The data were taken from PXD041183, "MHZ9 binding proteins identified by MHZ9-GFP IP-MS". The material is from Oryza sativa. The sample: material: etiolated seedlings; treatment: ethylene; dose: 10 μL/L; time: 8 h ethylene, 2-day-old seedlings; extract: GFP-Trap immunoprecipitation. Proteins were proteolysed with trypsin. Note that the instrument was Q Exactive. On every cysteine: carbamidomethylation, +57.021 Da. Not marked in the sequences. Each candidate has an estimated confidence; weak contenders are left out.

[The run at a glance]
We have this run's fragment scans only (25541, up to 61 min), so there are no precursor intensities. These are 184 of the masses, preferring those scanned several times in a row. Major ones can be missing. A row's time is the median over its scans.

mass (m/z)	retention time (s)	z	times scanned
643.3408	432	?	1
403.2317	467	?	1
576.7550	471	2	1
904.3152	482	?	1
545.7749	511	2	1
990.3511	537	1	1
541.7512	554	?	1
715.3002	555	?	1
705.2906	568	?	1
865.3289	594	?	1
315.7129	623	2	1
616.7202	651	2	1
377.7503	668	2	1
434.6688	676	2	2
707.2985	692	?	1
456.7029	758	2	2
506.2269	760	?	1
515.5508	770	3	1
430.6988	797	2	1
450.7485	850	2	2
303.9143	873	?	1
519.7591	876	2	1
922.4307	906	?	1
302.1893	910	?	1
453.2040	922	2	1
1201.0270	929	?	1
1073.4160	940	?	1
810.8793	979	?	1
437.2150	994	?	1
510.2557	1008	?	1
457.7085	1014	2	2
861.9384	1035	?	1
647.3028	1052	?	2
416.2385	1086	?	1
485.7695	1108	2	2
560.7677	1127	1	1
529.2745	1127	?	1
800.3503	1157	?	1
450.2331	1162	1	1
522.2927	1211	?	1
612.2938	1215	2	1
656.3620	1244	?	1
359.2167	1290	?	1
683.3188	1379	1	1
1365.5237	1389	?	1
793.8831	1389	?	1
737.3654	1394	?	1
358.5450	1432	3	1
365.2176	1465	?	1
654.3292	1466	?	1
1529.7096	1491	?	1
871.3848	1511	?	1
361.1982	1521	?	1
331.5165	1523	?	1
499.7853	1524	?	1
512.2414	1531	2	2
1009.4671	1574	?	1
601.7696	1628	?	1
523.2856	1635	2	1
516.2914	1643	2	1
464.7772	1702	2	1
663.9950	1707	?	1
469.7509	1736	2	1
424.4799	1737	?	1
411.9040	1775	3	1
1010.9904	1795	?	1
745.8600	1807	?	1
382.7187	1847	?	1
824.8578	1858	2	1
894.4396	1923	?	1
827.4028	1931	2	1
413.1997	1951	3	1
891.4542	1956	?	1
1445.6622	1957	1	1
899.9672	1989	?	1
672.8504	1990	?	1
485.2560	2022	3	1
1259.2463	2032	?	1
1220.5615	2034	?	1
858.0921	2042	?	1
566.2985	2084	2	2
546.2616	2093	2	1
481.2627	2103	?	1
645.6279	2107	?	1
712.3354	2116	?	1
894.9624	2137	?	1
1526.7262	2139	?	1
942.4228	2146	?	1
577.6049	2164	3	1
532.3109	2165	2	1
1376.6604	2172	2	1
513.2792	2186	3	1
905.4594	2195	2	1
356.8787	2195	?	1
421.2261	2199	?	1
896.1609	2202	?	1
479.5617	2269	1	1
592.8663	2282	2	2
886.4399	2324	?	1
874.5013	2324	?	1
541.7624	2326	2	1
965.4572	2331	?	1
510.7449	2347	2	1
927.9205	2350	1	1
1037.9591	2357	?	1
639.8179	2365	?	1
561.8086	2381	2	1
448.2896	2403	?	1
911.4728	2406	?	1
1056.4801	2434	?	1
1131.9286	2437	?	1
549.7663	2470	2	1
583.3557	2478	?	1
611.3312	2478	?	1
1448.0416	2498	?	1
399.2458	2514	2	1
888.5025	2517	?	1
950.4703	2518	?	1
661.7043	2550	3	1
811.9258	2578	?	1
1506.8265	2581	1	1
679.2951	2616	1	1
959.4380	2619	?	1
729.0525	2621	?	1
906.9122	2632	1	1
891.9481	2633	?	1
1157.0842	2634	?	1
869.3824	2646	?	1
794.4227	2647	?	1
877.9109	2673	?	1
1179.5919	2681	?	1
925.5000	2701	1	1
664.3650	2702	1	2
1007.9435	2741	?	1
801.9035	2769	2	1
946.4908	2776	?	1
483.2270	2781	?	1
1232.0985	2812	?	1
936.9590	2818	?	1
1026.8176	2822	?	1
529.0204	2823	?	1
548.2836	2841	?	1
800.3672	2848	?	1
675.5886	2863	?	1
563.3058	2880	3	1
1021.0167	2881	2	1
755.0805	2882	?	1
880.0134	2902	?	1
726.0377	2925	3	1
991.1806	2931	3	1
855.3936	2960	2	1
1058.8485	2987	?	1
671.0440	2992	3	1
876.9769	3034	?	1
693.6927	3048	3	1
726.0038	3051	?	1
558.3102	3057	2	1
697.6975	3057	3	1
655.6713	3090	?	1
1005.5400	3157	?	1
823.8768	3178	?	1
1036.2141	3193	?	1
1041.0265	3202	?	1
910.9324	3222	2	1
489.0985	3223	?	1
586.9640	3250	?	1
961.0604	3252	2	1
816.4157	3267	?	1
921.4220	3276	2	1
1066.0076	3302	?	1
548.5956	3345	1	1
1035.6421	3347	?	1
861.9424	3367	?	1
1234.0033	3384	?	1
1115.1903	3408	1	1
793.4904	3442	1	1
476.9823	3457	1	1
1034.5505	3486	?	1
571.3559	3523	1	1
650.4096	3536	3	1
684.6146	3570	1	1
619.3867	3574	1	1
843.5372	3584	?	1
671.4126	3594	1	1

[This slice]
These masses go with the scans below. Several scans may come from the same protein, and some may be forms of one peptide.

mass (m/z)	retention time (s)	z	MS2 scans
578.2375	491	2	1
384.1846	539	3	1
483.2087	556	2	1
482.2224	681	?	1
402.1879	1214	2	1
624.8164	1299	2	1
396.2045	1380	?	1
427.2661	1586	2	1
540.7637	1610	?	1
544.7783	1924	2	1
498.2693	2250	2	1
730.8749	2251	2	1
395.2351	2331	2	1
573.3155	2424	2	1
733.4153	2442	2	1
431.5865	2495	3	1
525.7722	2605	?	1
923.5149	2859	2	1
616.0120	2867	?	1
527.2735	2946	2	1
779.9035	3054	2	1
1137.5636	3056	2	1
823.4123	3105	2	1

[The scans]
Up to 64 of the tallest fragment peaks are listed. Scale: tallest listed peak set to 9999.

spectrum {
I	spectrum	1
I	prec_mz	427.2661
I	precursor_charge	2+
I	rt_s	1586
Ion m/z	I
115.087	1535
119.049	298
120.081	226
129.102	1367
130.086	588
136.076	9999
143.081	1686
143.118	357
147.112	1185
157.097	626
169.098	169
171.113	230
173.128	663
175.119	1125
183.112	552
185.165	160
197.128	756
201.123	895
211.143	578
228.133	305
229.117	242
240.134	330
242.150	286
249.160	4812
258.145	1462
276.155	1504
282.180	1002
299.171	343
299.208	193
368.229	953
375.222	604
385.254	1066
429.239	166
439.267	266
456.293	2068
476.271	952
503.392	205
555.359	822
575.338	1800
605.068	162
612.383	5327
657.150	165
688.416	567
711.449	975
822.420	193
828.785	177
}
Explained peaks:
| m/z | ion |
|---|---|
| 175.119 | y1 +R |
| 385.254 | y3 +PL |
| 456.293 | y4 +A |
| 555.359 | y5 +V |
| 612.383 | y6 +G |
| 711.449 | y7 +V |
| 143.081 | b2 +AA |
| 242.150 | b3 +V |
| 299.171 | b4 +G |
| 368.229 | y3-17 |
| 439.267 | y4-17 |
| 115.087 | a2 |
| 228.133 | internal AVG |
| 282.180 | internal APL |
Leading candidate: AAVGVAPLR (prob. 0.99)

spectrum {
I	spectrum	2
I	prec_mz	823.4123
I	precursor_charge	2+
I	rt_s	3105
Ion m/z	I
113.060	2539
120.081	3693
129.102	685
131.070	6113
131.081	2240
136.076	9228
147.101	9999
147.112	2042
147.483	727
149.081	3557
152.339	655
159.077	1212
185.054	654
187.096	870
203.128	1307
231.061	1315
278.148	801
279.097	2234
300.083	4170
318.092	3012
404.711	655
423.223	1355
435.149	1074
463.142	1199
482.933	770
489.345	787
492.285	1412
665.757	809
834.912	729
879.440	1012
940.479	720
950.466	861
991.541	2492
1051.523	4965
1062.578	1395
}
Explained peaks:
| m/z | ion |
|---|---|
| 147.112 | y1 +K |
| 278.148 | y2 +M |
| 492.285 | y4 +TL |
| 991.541 | y9 |
| 1062.578 | y10 +A |
| 159.077 | b2 +SA |
| 129.102 | y1-18 |
| 131.081 | a2 |
| 120.081 | imm(F) |
| 136.076 | imm(Y) |
Leading candidate: SAYDFASGELLTLMK (prob. 0.85) / another sequence or form (prob. 0.15)

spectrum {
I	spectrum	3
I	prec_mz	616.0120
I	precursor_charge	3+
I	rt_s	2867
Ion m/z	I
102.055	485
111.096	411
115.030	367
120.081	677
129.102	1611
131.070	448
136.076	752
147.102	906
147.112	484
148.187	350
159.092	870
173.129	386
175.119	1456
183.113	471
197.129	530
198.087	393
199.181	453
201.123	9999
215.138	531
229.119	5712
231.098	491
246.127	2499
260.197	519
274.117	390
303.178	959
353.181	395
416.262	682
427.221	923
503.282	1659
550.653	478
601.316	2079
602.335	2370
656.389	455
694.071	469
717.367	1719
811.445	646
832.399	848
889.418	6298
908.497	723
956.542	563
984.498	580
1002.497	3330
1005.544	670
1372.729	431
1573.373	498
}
Explained peaks:
| m/z | ion |
|---|---|
| 147.112 | y1 +K |
| 260.197 | y2 +L |
| 601.316 | y5 +PED |
| 811.445 | y7 +PI |
| 908.497 | y8 +P |
| 1005.544 | y9 +P |
| 503.282 | y9(2+) |
| 201.123 | b2 +IS |
| 129.102 | y1-18 |
| 183.113 | b2-18 |
| 173.129 | a2 |
| 102.055 | imm(E) |
Leading candidate: ISPVTEITPPPIPEDLK (prob. 0.90)

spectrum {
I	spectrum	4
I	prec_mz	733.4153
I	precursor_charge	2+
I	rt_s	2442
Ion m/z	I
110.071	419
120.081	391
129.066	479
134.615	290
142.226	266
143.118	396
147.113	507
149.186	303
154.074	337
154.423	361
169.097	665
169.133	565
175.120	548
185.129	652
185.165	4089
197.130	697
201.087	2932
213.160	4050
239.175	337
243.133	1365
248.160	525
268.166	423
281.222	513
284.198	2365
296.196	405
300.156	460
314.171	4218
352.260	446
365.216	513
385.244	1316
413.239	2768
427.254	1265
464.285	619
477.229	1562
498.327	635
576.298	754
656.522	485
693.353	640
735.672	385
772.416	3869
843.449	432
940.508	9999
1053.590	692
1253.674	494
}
Explained peaks:
| m/z | ion |
|---|---|
| 147.113 | y1 +K |
| 248.160 | y2 +T |
| 477.229 | y4 +ND |
| 576.298 | y5 +V |
| 772.416 | y7 +PV |
| 843.449 | y8 +A |
| 940.508 | y9 +P |
| 1053.590 | y10 +L |
| 1253.674 | y12 +AE |
| 213.160 | b2 +VL |
| 284.198 | b3 +A |
| 413.239 | b4 +E |
| 185.165 | a2 |
| 385.244 | a4 |
| 169.097 | internal PA |
| 169.133 | internal PV-28 |
| 185.129 | internal LA |
| 197.130 | internal PV |
| 201.087 | internal AE |
| 243.133 | internal EL |
| 268.166 | internal APV |
| 296.196 | internal PVV |
| 314.171 | internal LAE |
| 365.216 | internal PAPV |
| 427.254 | internal LAEL |
| 464.285 | internal PAPVV |
Leading candidate: VLAELPAPVVNDTK (prob. 0.99)

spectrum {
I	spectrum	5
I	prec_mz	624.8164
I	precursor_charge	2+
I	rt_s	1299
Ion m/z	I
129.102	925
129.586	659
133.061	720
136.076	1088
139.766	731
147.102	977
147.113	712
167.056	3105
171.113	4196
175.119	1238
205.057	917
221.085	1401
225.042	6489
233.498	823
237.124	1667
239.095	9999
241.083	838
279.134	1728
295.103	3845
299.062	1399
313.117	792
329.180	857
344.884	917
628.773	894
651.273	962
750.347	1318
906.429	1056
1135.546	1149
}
Explained peaks:
| m/z | ion |
|---|---|
| 147.113 | y1 +K |
| 651.273 | y5 |
| 750.347 | y6 +V |
| 906.429 | y8 +GV |
| 1135.546 | y11 +GAT |
| 171.113 | b2 +IG |
| 129.102 | y1-18 |
Leading candidate: IGATGVVSQECK (prob. 0.99)

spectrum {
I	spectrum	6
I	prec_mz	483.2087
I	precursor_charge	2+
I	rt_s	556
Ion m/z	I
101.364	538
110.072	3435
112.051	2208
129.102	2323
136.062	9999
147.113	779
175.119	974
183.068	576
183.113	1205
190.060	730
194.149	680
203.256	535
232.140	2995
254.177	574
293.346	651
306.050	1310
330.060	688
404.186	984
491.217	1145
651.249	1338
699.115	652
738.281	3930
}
Explained peaks:
| m/z | ion |
|---|---|
| 175.119 | y1 +R |
| 232.140 | y2 +G |
| 404.186 | y4 +GD |
| 491.217 | y5 +S |
| 651.249 | y6 +C |
| 738.281 | y7 +S |
Leading candidate: AGVSCSGDGR (prob. 0.99)

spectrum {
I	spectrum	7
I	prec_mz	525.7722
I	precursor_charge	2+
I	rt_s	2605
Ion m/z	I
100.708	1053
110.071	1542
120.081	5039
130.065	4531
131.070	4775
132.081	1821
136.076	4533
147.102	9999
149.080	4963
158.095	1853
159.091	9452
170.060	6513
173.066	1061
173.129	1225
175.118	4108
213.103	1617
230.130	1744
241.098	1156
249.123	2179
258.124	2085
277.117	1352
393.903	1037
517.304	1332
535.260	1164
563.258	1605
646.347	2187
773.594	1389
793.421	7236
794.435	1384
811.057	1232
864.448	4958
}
Explained peaks:
| m/z | ion |
|---|---|
| 175.118 | y1 +R |
| 517.304 | y4 +TLQ |
| 646.347 | y5 +E |
| 793.421 | y6 +F |
| 864.448 | y7 +A |
| 258.124 | b2 +WA |
| 158.095 | y1-17 |
| 230.130 | a2 |
| 249.123 | internal FE-28 |
| 277.117 | internal FE |
| 120.081 | imm(F) |
| 159.091 | imm(W) |
Leading candidate: WAFETLQR (prob. 0.99)

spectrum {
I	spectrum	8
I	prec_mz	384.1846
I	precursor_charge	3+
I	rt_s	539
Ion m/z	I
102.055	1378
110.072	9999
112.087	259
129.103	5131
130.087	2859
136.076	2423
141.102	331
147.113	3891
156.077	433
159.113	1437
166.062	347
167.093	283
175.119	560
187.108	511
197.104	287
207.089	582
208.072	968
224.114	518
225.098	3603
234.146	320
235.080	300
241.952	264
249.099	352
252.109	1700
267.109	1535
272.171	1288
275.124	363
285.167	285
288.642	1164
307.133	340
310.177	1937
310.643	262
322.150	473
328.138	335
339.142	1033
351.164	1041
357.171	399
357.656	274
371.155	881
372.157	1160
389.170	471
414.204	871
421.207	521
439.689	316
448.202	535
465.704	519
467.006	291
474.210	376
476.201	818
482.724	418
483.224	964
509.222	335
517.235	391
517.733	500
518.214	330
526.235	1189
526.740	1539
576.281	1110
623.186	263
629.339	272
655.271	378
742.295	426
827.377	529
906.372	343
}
Explained peaks:
| m/z | ion |
|---|---|
| 147.113 | y1 +K |
| 310.177 | y2 +Y |
| 576.281 | y4 +HE |
| 288.642 | y4(2+) |
| 357.171 | y5(2+) +H |
| 827.377 | y6 +N |
| 482.724 | y7(2+) +H |
| 322.150 | y7(3+) |
| 526.235 | y8(2+) +S |
| 351.164 | y8(3+) |
| 187.108 | b2 +VS |
| 129.103 | y1-18 |
| 130.087 | y1-17 |
| 421.207 | y3-18 |
| 474.210 | y7-17(2+) |
| 517.235 | y8-18(2+) |
| 517.733 | y8-17(2+) |
| 159.113 | a2 |
| 197.104 | internal SH-28 |
| 207.089 | internal SH-18 |
| 224.114 | internal HN-28 |
| 225.098 | internal SH |
| 249.099 | internal HE-18 |
| 252.109 | internal HN |
| 267.109 | internal HE |
| 275.124 | internal HH |
| 339.142 | internal SHN |
| 389.170 | internal HNH |
| 476.201 | internal SHNH |
| 518.214 | internal NHHE |
| 102.055 | imm(E) |
| 110.072 | imm(H) |
| 136.076 | imm(Y) |
| 526.740 | y8(2+)+i |
Leading candidate: VSHNHHEYK (prob. 0.99)

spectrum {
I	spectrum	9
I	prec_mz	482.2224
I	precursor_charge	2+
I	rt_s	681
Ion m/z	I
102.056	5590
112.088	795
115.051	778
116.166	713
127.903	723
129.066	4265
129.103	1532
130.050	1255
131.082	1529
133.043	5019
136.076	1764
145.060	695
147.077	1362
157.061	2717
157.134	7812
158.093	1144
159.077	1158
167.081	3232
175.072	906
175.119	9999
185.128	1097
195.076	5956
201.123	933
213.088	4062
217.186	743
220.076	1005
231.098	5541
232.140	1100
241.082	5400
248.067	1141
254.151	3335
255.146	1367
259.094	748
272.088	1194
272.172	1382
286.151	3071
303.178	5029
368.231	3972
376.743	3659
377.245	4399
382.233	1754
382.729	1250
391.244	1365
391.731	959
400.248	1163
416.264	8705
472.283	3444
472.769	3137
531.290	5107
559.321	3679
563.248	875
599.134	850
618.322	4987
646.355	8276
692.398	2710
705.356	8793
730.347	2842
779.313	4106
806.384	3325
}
Explained peaks:
| m/z | ion |
|---|---|
| 175.119 | y1 +R |
| 303.178 | y2 +Q |
| 416.264 | y3 +L |
| 531.290 | y4 +D |
| 618.322 | y5 +S |
| 705.356 | y6 +S |
| 259.094 | b2 +EE |
| 158.093 | y1-17 |
| 286.151 | y2-17 |
| 241.082 | b2-18 |
| 102.056 | a1 |
| 231.098 | a2 |
| 112.088 | imm(R-17) |
Leading candidate: EESSDLQR (prob. 0.99)

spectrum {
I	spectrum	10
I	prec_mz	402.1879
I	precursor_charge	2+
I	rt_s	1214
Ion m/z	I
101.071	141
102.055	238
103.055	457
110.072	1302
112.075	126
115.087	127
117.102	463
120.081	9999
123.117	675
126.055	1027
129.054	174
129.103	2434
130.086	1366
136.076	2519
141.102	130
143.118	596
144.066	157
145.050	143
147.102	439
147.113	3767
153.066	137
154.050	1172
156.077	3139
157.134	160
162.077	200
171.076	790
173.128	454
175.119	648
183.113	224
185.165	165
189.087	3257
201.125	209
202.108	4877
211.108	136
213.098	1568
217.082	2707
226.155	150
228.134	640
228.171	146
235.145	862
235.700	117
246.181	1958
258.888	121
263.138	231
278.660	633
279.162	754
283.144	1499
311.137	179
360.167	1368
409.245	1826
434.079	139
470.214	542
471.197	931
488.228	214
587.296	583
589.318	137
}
Explained peaks:
| m/z | ion |
|---|---|
| 156.077 | y1 +H |
| 213.098 | y2 +G |
| 360.167 | y3 +F |
| 488.228 | y4 +Q |
| 587.296 | y5 +V |
| 217.082 | b2 +SE |
| 470.214 | y4-18 |
| 471.197 | y4-17 |
| 189.087 | a2 |
| 228.134 | internal VQ |
| 101.071 | imm(Q) |
| 102.055 | imm(E) |
| 110.072 | imm(H) |
| 120.081 | imm(F) |
Leading candidate: SEVQFGH (prob. 0.98)

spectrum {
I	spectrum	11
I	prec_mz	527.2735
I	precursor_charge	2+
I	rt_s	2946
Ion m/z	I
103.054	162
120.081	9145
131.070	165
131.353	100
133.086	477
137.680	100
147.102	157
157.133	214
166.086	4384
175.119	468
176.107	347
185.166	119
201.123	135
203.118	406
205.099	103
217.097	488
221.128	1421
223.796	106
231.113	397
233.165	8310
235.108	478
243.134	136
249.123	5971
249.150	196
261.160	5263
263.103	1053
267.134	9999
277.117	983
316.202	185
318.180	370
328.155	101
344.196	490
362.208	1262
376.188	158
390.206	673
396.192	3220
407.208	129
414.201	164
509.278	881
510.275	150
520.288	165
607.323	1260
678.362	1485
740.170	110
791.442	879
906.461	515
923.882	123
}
Explained peaks:
| m/z | ion |
|---|---|
| 175.119 | y1 +R |
| 407.208 | y3 +MT |
| 520.288 | y4 +I |
| 607.323 | y5 +S |
| 678.362 | y6 +A |
| 791.442 | y7 +L |
| 906.461 | y8 +D |
| 263.103 | b2 +FD |
| 376.188 | b3 +L |
| 235.108 | a2 |
| 120.081 | imm(F) |
Leading candidate: FDLASIMTR (prob. 0.99)

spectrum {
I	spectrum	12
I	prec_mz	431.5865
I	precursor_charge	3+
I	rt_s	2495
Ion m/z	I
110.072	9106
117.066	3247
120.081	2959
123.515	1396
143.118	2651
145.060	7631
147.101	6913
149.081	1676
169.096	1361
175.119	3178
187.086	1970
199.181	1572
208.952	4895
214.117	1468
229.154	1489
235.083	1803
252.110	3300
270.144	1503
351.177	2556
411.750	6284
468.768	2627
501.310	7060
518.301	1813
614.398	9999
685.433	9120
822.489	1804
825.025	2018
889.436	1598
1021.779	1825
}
Explained peaks:
| m/z | ion |
|---|---|
| 175.119 | y1 +R |
| 501.310 | y5 |
| 614.398 | y6 +L |
| 685.433 | y7 +A |
| 822.489 | y8 +H |
| 411.750 | y8(2+) |
| 468.768 | y9(2+) +N |
| 518.301 | y10(2+) +V |
| 145.060 | b2 +SG |
| 117.066 | a2 |
| 214.117 | internal VN |
| 252.110 | internal NH |
| 351.177 | internal VNH |
| 110.072 | imm(H) |
Leading candidate: SGLVNHALAAALR (prob. 0.99)

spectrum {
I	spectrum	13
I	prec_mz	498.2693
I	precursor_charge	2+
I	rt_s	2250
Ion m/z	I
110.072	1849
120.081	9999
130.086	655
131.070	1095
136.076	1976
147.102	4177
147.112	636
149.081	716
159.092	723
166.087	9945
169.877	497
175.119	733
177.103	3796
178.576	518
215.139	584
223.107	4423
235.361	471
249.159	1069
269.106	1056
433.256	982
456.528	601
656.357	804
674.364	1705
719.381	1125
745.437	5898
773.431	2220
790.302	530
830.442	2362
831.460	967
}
Explained peaks:
| m/z | ion |
|---|---|
| 166.087 | y1 +F |
| 223.107 | y2 +G |
| 719.381 | y7 |
| 433.256 | b3 +LYR |
| 674.364 | b6 +PGS |
| 773.431 | b7 +V |
| 830.442 | b8 +G |
| 656.357 | b6-18 |
| 249.159 | a2 |
| 745.437 | a7 |
| 120.081 | imm(F) |
| 136.076 | imm(Y) |
Leading candidate: LYRPGSVGF (prob. 0.99)

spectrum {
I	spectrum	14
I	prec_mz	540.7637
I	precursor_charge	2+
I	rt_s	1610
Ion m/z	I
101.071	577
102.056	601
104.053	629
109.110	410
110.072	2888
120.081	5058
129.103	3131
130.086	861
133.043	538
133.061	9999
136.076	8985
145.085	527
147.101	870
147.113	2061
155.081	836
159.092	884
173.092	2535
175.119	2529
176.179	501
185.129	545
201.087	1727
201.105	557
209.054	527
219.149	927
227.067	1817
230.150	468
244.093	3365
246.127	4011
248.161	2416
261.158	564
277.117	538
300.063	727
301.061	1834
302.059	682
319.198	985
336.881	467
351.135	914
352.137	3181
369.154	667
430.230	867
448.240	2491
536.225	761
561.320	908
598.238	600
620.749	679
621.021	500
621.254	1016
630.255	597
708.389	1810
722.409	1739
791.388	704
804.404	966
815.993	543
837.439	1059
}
Explained peaks:
| m/z | ion |
|---|---|
| 147.113 | y1 +K |
| 248.161 | y2 +T |
| 319.198 | y3 +A |
| 448.240 | y4 +E |
| 561.320 | y5 +I |
| 708.389 | y6 +F |
| 837.439 | y7 +E |
| 244.093 | b2 +DQ |
| 129.103 | y1-18 |
| 130.086 | y1-17 |
| 230.150 | y2-18 |
| 430.230 | y4-18 |
| 227.067 | b2-17 |
| 101.071 | imm(Q) |
| 102.056 | imm(E) |
| 120.081 | imm(F) |
Leading candidate: DQEFIEATK (prob. 0.99)

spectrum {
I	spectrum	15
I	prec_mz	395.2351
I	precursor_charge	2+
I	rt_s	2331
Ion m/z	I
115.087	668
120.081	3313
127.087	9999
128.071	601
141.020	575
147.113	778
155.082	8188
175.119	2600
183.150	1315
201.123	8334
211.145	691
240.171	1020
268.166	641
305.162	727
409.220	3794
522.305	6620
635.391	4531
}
Explained peaks:
| m/z | ion |
|---|---|
| 175.119 | y1 +R |
| 409.220 | y3 +SF |
| 522.305 | y4 +L |
| 635.391 | y5 +I |
| 155.082 | b2 +GP |
| 268.166 | b3 +I |
| 305.162 | y2-17 |
| 127.087 | a2 |
| 240.171 | a3 |
| 183.150 | internal PI-28 |
| 201.123 | internal LS |
| 211.145 | internal PI |
| 120.081 | imm(F) |
Leading candidate: GPILSFR (prob. 0.98)

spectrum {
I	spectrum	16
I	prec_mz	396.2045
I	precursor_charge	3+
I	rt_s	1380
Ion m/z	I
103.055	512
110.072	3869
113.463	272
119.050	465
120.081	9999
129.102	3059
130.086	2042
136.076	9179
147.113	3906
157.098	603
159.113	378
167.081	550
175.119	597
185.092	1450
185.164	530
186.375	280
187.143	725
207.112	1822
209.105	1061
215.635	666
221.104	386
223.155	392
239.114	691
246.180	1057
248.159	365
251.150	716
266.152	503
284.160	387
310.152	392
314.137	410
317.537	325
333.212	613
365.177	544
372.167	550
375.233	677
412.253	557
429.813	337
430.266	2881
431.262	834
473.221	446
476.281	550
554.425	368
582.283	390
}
Explained peaks:
| m/z | ion |
|---|---|
| 147.113 | y1 +K |
| 246.180 | y2 +V |
| 333.212 | y3 +S |
| 430.266 | y4 +P |
| 215.635 | y4(2+) |
| 372.167 | b3 +YAH |
| 129.102 | y1-18 |
| 130.086 | y1-17 |
| 412.253 | y4-18 |
| 207.112 | a2 |
| 157.098 | internal PS-28 |
| 167.081 | internal PS-18 |
| 185.092 | internal PS |
| 209.105 | internal AH |
| 221.104 | internal HT-18 |
| 239.114 | internal HT |
| 266.152 | internal PSV-18 |
| 284.160 | internal PSV |
| 310.152 | internal AHT |
| 110.072 | imm(H) |
| 120.081 | imm(F) |
| 136.076 | imm(Y) |
Leading candidate: YAHTHFPSVK (prob. 0.90)

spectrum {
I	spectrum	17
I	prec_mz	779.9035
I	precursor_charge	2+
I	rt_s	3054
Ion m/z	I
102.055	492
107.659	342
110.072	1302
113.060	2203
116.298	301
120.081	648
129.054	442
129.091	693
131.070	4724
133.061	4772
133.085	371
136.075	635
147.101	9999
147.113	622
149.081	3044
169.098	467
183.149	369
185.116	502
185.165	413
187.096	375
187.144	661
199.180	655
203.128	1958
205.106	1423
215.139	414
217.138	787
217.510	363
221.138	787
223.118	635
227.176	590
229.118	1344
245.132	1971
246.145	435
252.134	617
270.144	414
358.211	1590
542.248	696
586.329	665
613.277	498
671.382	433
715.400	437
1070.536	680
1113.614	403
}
Explained peaks: none
Leading candidate: unidentified

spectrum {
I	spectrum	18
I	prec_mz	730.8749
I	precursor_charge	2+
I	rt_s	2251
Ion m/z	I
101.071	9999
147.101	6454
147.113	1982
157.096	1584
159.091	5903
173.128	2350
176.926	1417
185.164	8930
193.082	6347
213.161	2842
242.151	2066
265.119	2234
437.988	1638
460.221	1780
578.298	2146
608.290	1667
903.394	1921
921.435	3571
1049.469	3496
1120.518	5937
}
Explained peaks:
| m/z | ion |
|---|---|
| 147.113 | y1 +K |
| 578.298 | y5 |
| 921.435 | y8 +DDL |
| 1120.518 | y10 +AQ |
| 213.161 | b2 +VL |
| 185.164 | a2 |
| 101.071 | imm(Q) |
Leading candidate: VLQAQDDLVNSMK (prob. 0.90)

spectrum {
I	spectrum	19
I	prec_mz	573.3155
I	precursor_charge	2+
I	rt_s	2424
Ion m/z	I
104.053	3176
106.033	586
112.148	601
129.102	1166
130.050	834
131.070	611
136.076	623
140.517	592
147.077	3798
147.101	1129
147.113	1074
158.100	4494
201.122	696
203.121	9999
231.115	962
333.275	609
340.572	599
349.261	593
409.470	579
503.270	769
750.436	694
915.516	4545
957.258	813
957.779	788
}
Explained peaks: none
Leading candidate: no reliable match

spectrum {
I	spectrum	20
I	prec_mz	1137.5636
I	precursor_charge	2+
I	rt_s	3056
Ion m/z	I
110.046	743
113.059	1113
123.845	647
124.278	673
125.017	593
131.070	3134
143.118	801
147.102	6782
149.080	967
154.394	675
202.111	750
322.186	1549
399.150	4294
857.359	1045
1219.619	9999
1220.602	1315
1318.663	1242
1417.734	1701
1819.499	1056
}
Explained peaks:
| m/z | ion |
|---|---|
| 322.186 | y2 +FR |
| 1219.619 | y11 |
| 1318.663 | y12 +V |
| 1417.734 | y13 +V |
| 857.359 | b8 |
Leading candidate: DMPDADIVVVPVGTPVTMDFR (prob. 0.60) / another sequence or form (prob. 0.40)

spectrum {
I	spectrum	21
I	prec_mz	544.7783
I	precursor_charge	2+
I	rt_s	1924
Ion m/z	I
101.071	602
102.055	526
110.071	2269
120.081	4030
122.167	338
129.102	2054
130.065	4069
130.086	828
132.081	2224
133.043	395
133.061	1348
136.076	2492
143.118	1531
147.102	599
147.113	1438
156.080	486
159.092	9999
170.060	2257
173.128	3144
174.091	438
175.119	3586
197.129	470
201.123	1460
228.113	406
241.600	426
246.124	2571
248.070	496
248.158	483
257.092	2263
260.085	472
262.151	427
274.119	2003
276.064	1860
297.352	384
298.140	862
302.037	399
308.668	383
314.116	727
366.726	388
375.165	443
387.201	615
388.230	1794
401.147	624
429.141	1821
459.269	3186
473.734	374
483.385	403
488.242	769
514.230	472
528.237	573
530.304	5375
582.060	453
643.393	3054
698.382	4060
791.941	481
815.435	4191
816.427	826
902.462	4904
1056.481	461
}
Explained peaks:
| m/z | ion |
|---|---|
| 175.119 | y1 +R |
| 388.230 | y4 +AAA |
| 459.269 | y5 +A |
| 530.304 | y6 +A |
| 643.393 | y7 +L |
| 815.435 | y9 +GD |
| 902.462 | y10 +S |
| 274.119 | b2 +WS |
| 246.124 | a2 |
| 159.092 | imm(W) |
Leading candidate: WSGDLAAAAAR (prob. 0.99)

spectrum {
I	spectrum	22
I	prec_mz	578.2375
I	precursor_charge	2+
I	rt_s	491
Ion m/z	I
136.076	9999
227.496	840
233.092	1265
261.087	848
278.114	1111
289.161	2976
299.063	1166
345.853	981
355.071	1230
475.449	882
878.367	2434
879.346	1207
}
Explained peaks:
| m/z | ion |
|---|---|
| 289.161 | y2 +NR |
| 878.367 | y8 |
| 278.114 | b2 +YN |
| 261.087 | b2-17 |
| 136.076 | imm(Y) |
Leading candidate: YNSSNGEDNR (prob. 0.60) / another sequence or form (prob. 0.40)

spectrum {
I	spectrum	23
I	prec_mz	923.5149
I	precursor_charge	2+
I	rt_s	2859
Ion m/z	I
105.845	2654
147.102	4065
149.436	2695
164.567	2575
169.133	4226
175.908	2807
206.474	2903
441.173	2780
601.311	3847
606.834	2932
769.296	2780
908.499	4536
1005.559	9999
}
Same neutral mass as scan 3, at another charge and at about the same time. Recurring here: scan 3's y5, y8 and y9.
Explained peaks:
| m/z | ion |
|---|---|
| 601.311 | y5 |
| 908.499 | y8 +PPI |
| 1005.559 | y9 +P |
Leading candidate: ISPVTEITPPPIPEDLK (prob. 0.60) / another sequence or form (prob. 0.40)

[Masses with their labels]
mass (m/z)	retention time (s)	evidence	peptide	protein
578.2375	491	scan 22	YNSSNGEDNR (uncertain)	ISA1, if the peptide is right
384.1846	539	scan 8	VSHNHHEYK	H+-exporting ATPase (A2ZW71)
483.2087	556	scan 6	AGVSCSGDGR	Os11g0644100 protein (A0A0P0Y4V7)
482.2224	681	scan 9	EESSDLQR	ISA1
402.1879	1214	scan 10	SEVQFGH	ACLB-1
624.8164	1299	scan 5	IGATGVVSQECK	Os05g0567100
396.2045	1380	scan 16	YAHTHFPSVK	ACLB-1
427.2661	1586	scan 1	AAVGVAPLR	Os03g0733332 protein (C7IZG7)
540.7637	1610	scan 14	DQEFIEATK	Os05g0567100
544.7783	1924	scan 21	WSGDLAAAAAR	Os03g0733332 protein (C7IZG7)
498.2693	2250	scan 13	LYRPGSVGF	ACLB-1
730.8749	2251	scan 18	VLQAQDDLVNSMK	H+-exporting ATPase (A2ZW71)
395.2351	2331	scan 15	GPILSFR	ISA1
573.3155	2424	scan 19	not assigned	-
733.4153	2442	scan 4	VLAELPAPVVNDTK	SUMO-activating enzyme subunit (B9FY56)
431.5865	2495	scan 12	SGLVNHALAAALR	Gamma-tubulin complex component (B9FFZ2)
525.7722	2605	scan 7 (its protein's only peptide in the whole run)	WAFETLQR	Malic enzyme (B9G6I3) (rests on one peptide)
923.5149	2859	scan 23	ISPVTEITPPPIPEDLK (uncertain)	ACLB-1, if the peptide is right
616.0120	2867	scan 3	ISPVTEITPPPIPEDLK	ACLB-1
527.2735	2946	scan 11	FDLASIMTR	ISA1
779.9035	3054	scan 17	not assigned	-
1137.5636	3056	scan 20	DMPDADIVVVPVGTPVTMDFR (uncertain)	Os12g0548700 protein (Q2QNZ3), if the peptide is right
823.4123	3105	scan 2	SAYDFASGELLTLMK	Gamma-tubulin complex component (B9FFZ2)

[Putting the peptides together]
- Scans 1 and 21: 2 peptides of Os03g0733332 protein (OSJNBa0079G12.5, C7IZG7). These scans cover residues 70-89 of its 294 residues.
- Scans 2 and 12: 2 peptides of Gamma-tubulin complex component (Os04g0501700, B9FFZ2). These scans cover residues 139-151 and 346-360 of its 711 residues.
- Scans 3, 10, 13 and 16: 4 peptides of ATP-citrate synthase beta chain protein 1 (ACLB-1, Q93VT8). These scans cover residues 164-172, 267-273, 323-339 and 506-515 of its 608 residues. Scan 23 may belong here too.
- Scans 5 and 14: 2 peptides of Aspartic proteinase oryzasin-1 (Os05g0567100, Q42456). These scans cover residues 170-178 and 310-321 of its 509 residues.
- Scans 8 and 18: 2 peptides of H+-exporting ATPase (Os01g0659200, A2ZW71). These scans cover residues 81-93 and 103-111 of its 230 residues.
- Scans 9, 11 and 15: 3 peptides of Isoamylase 1, chloroplastic (ISA1, D0TZF0). These scans cover residues 370-376, 431-439 and 662-669 of its 803 residues. Scan 22 may belong here too.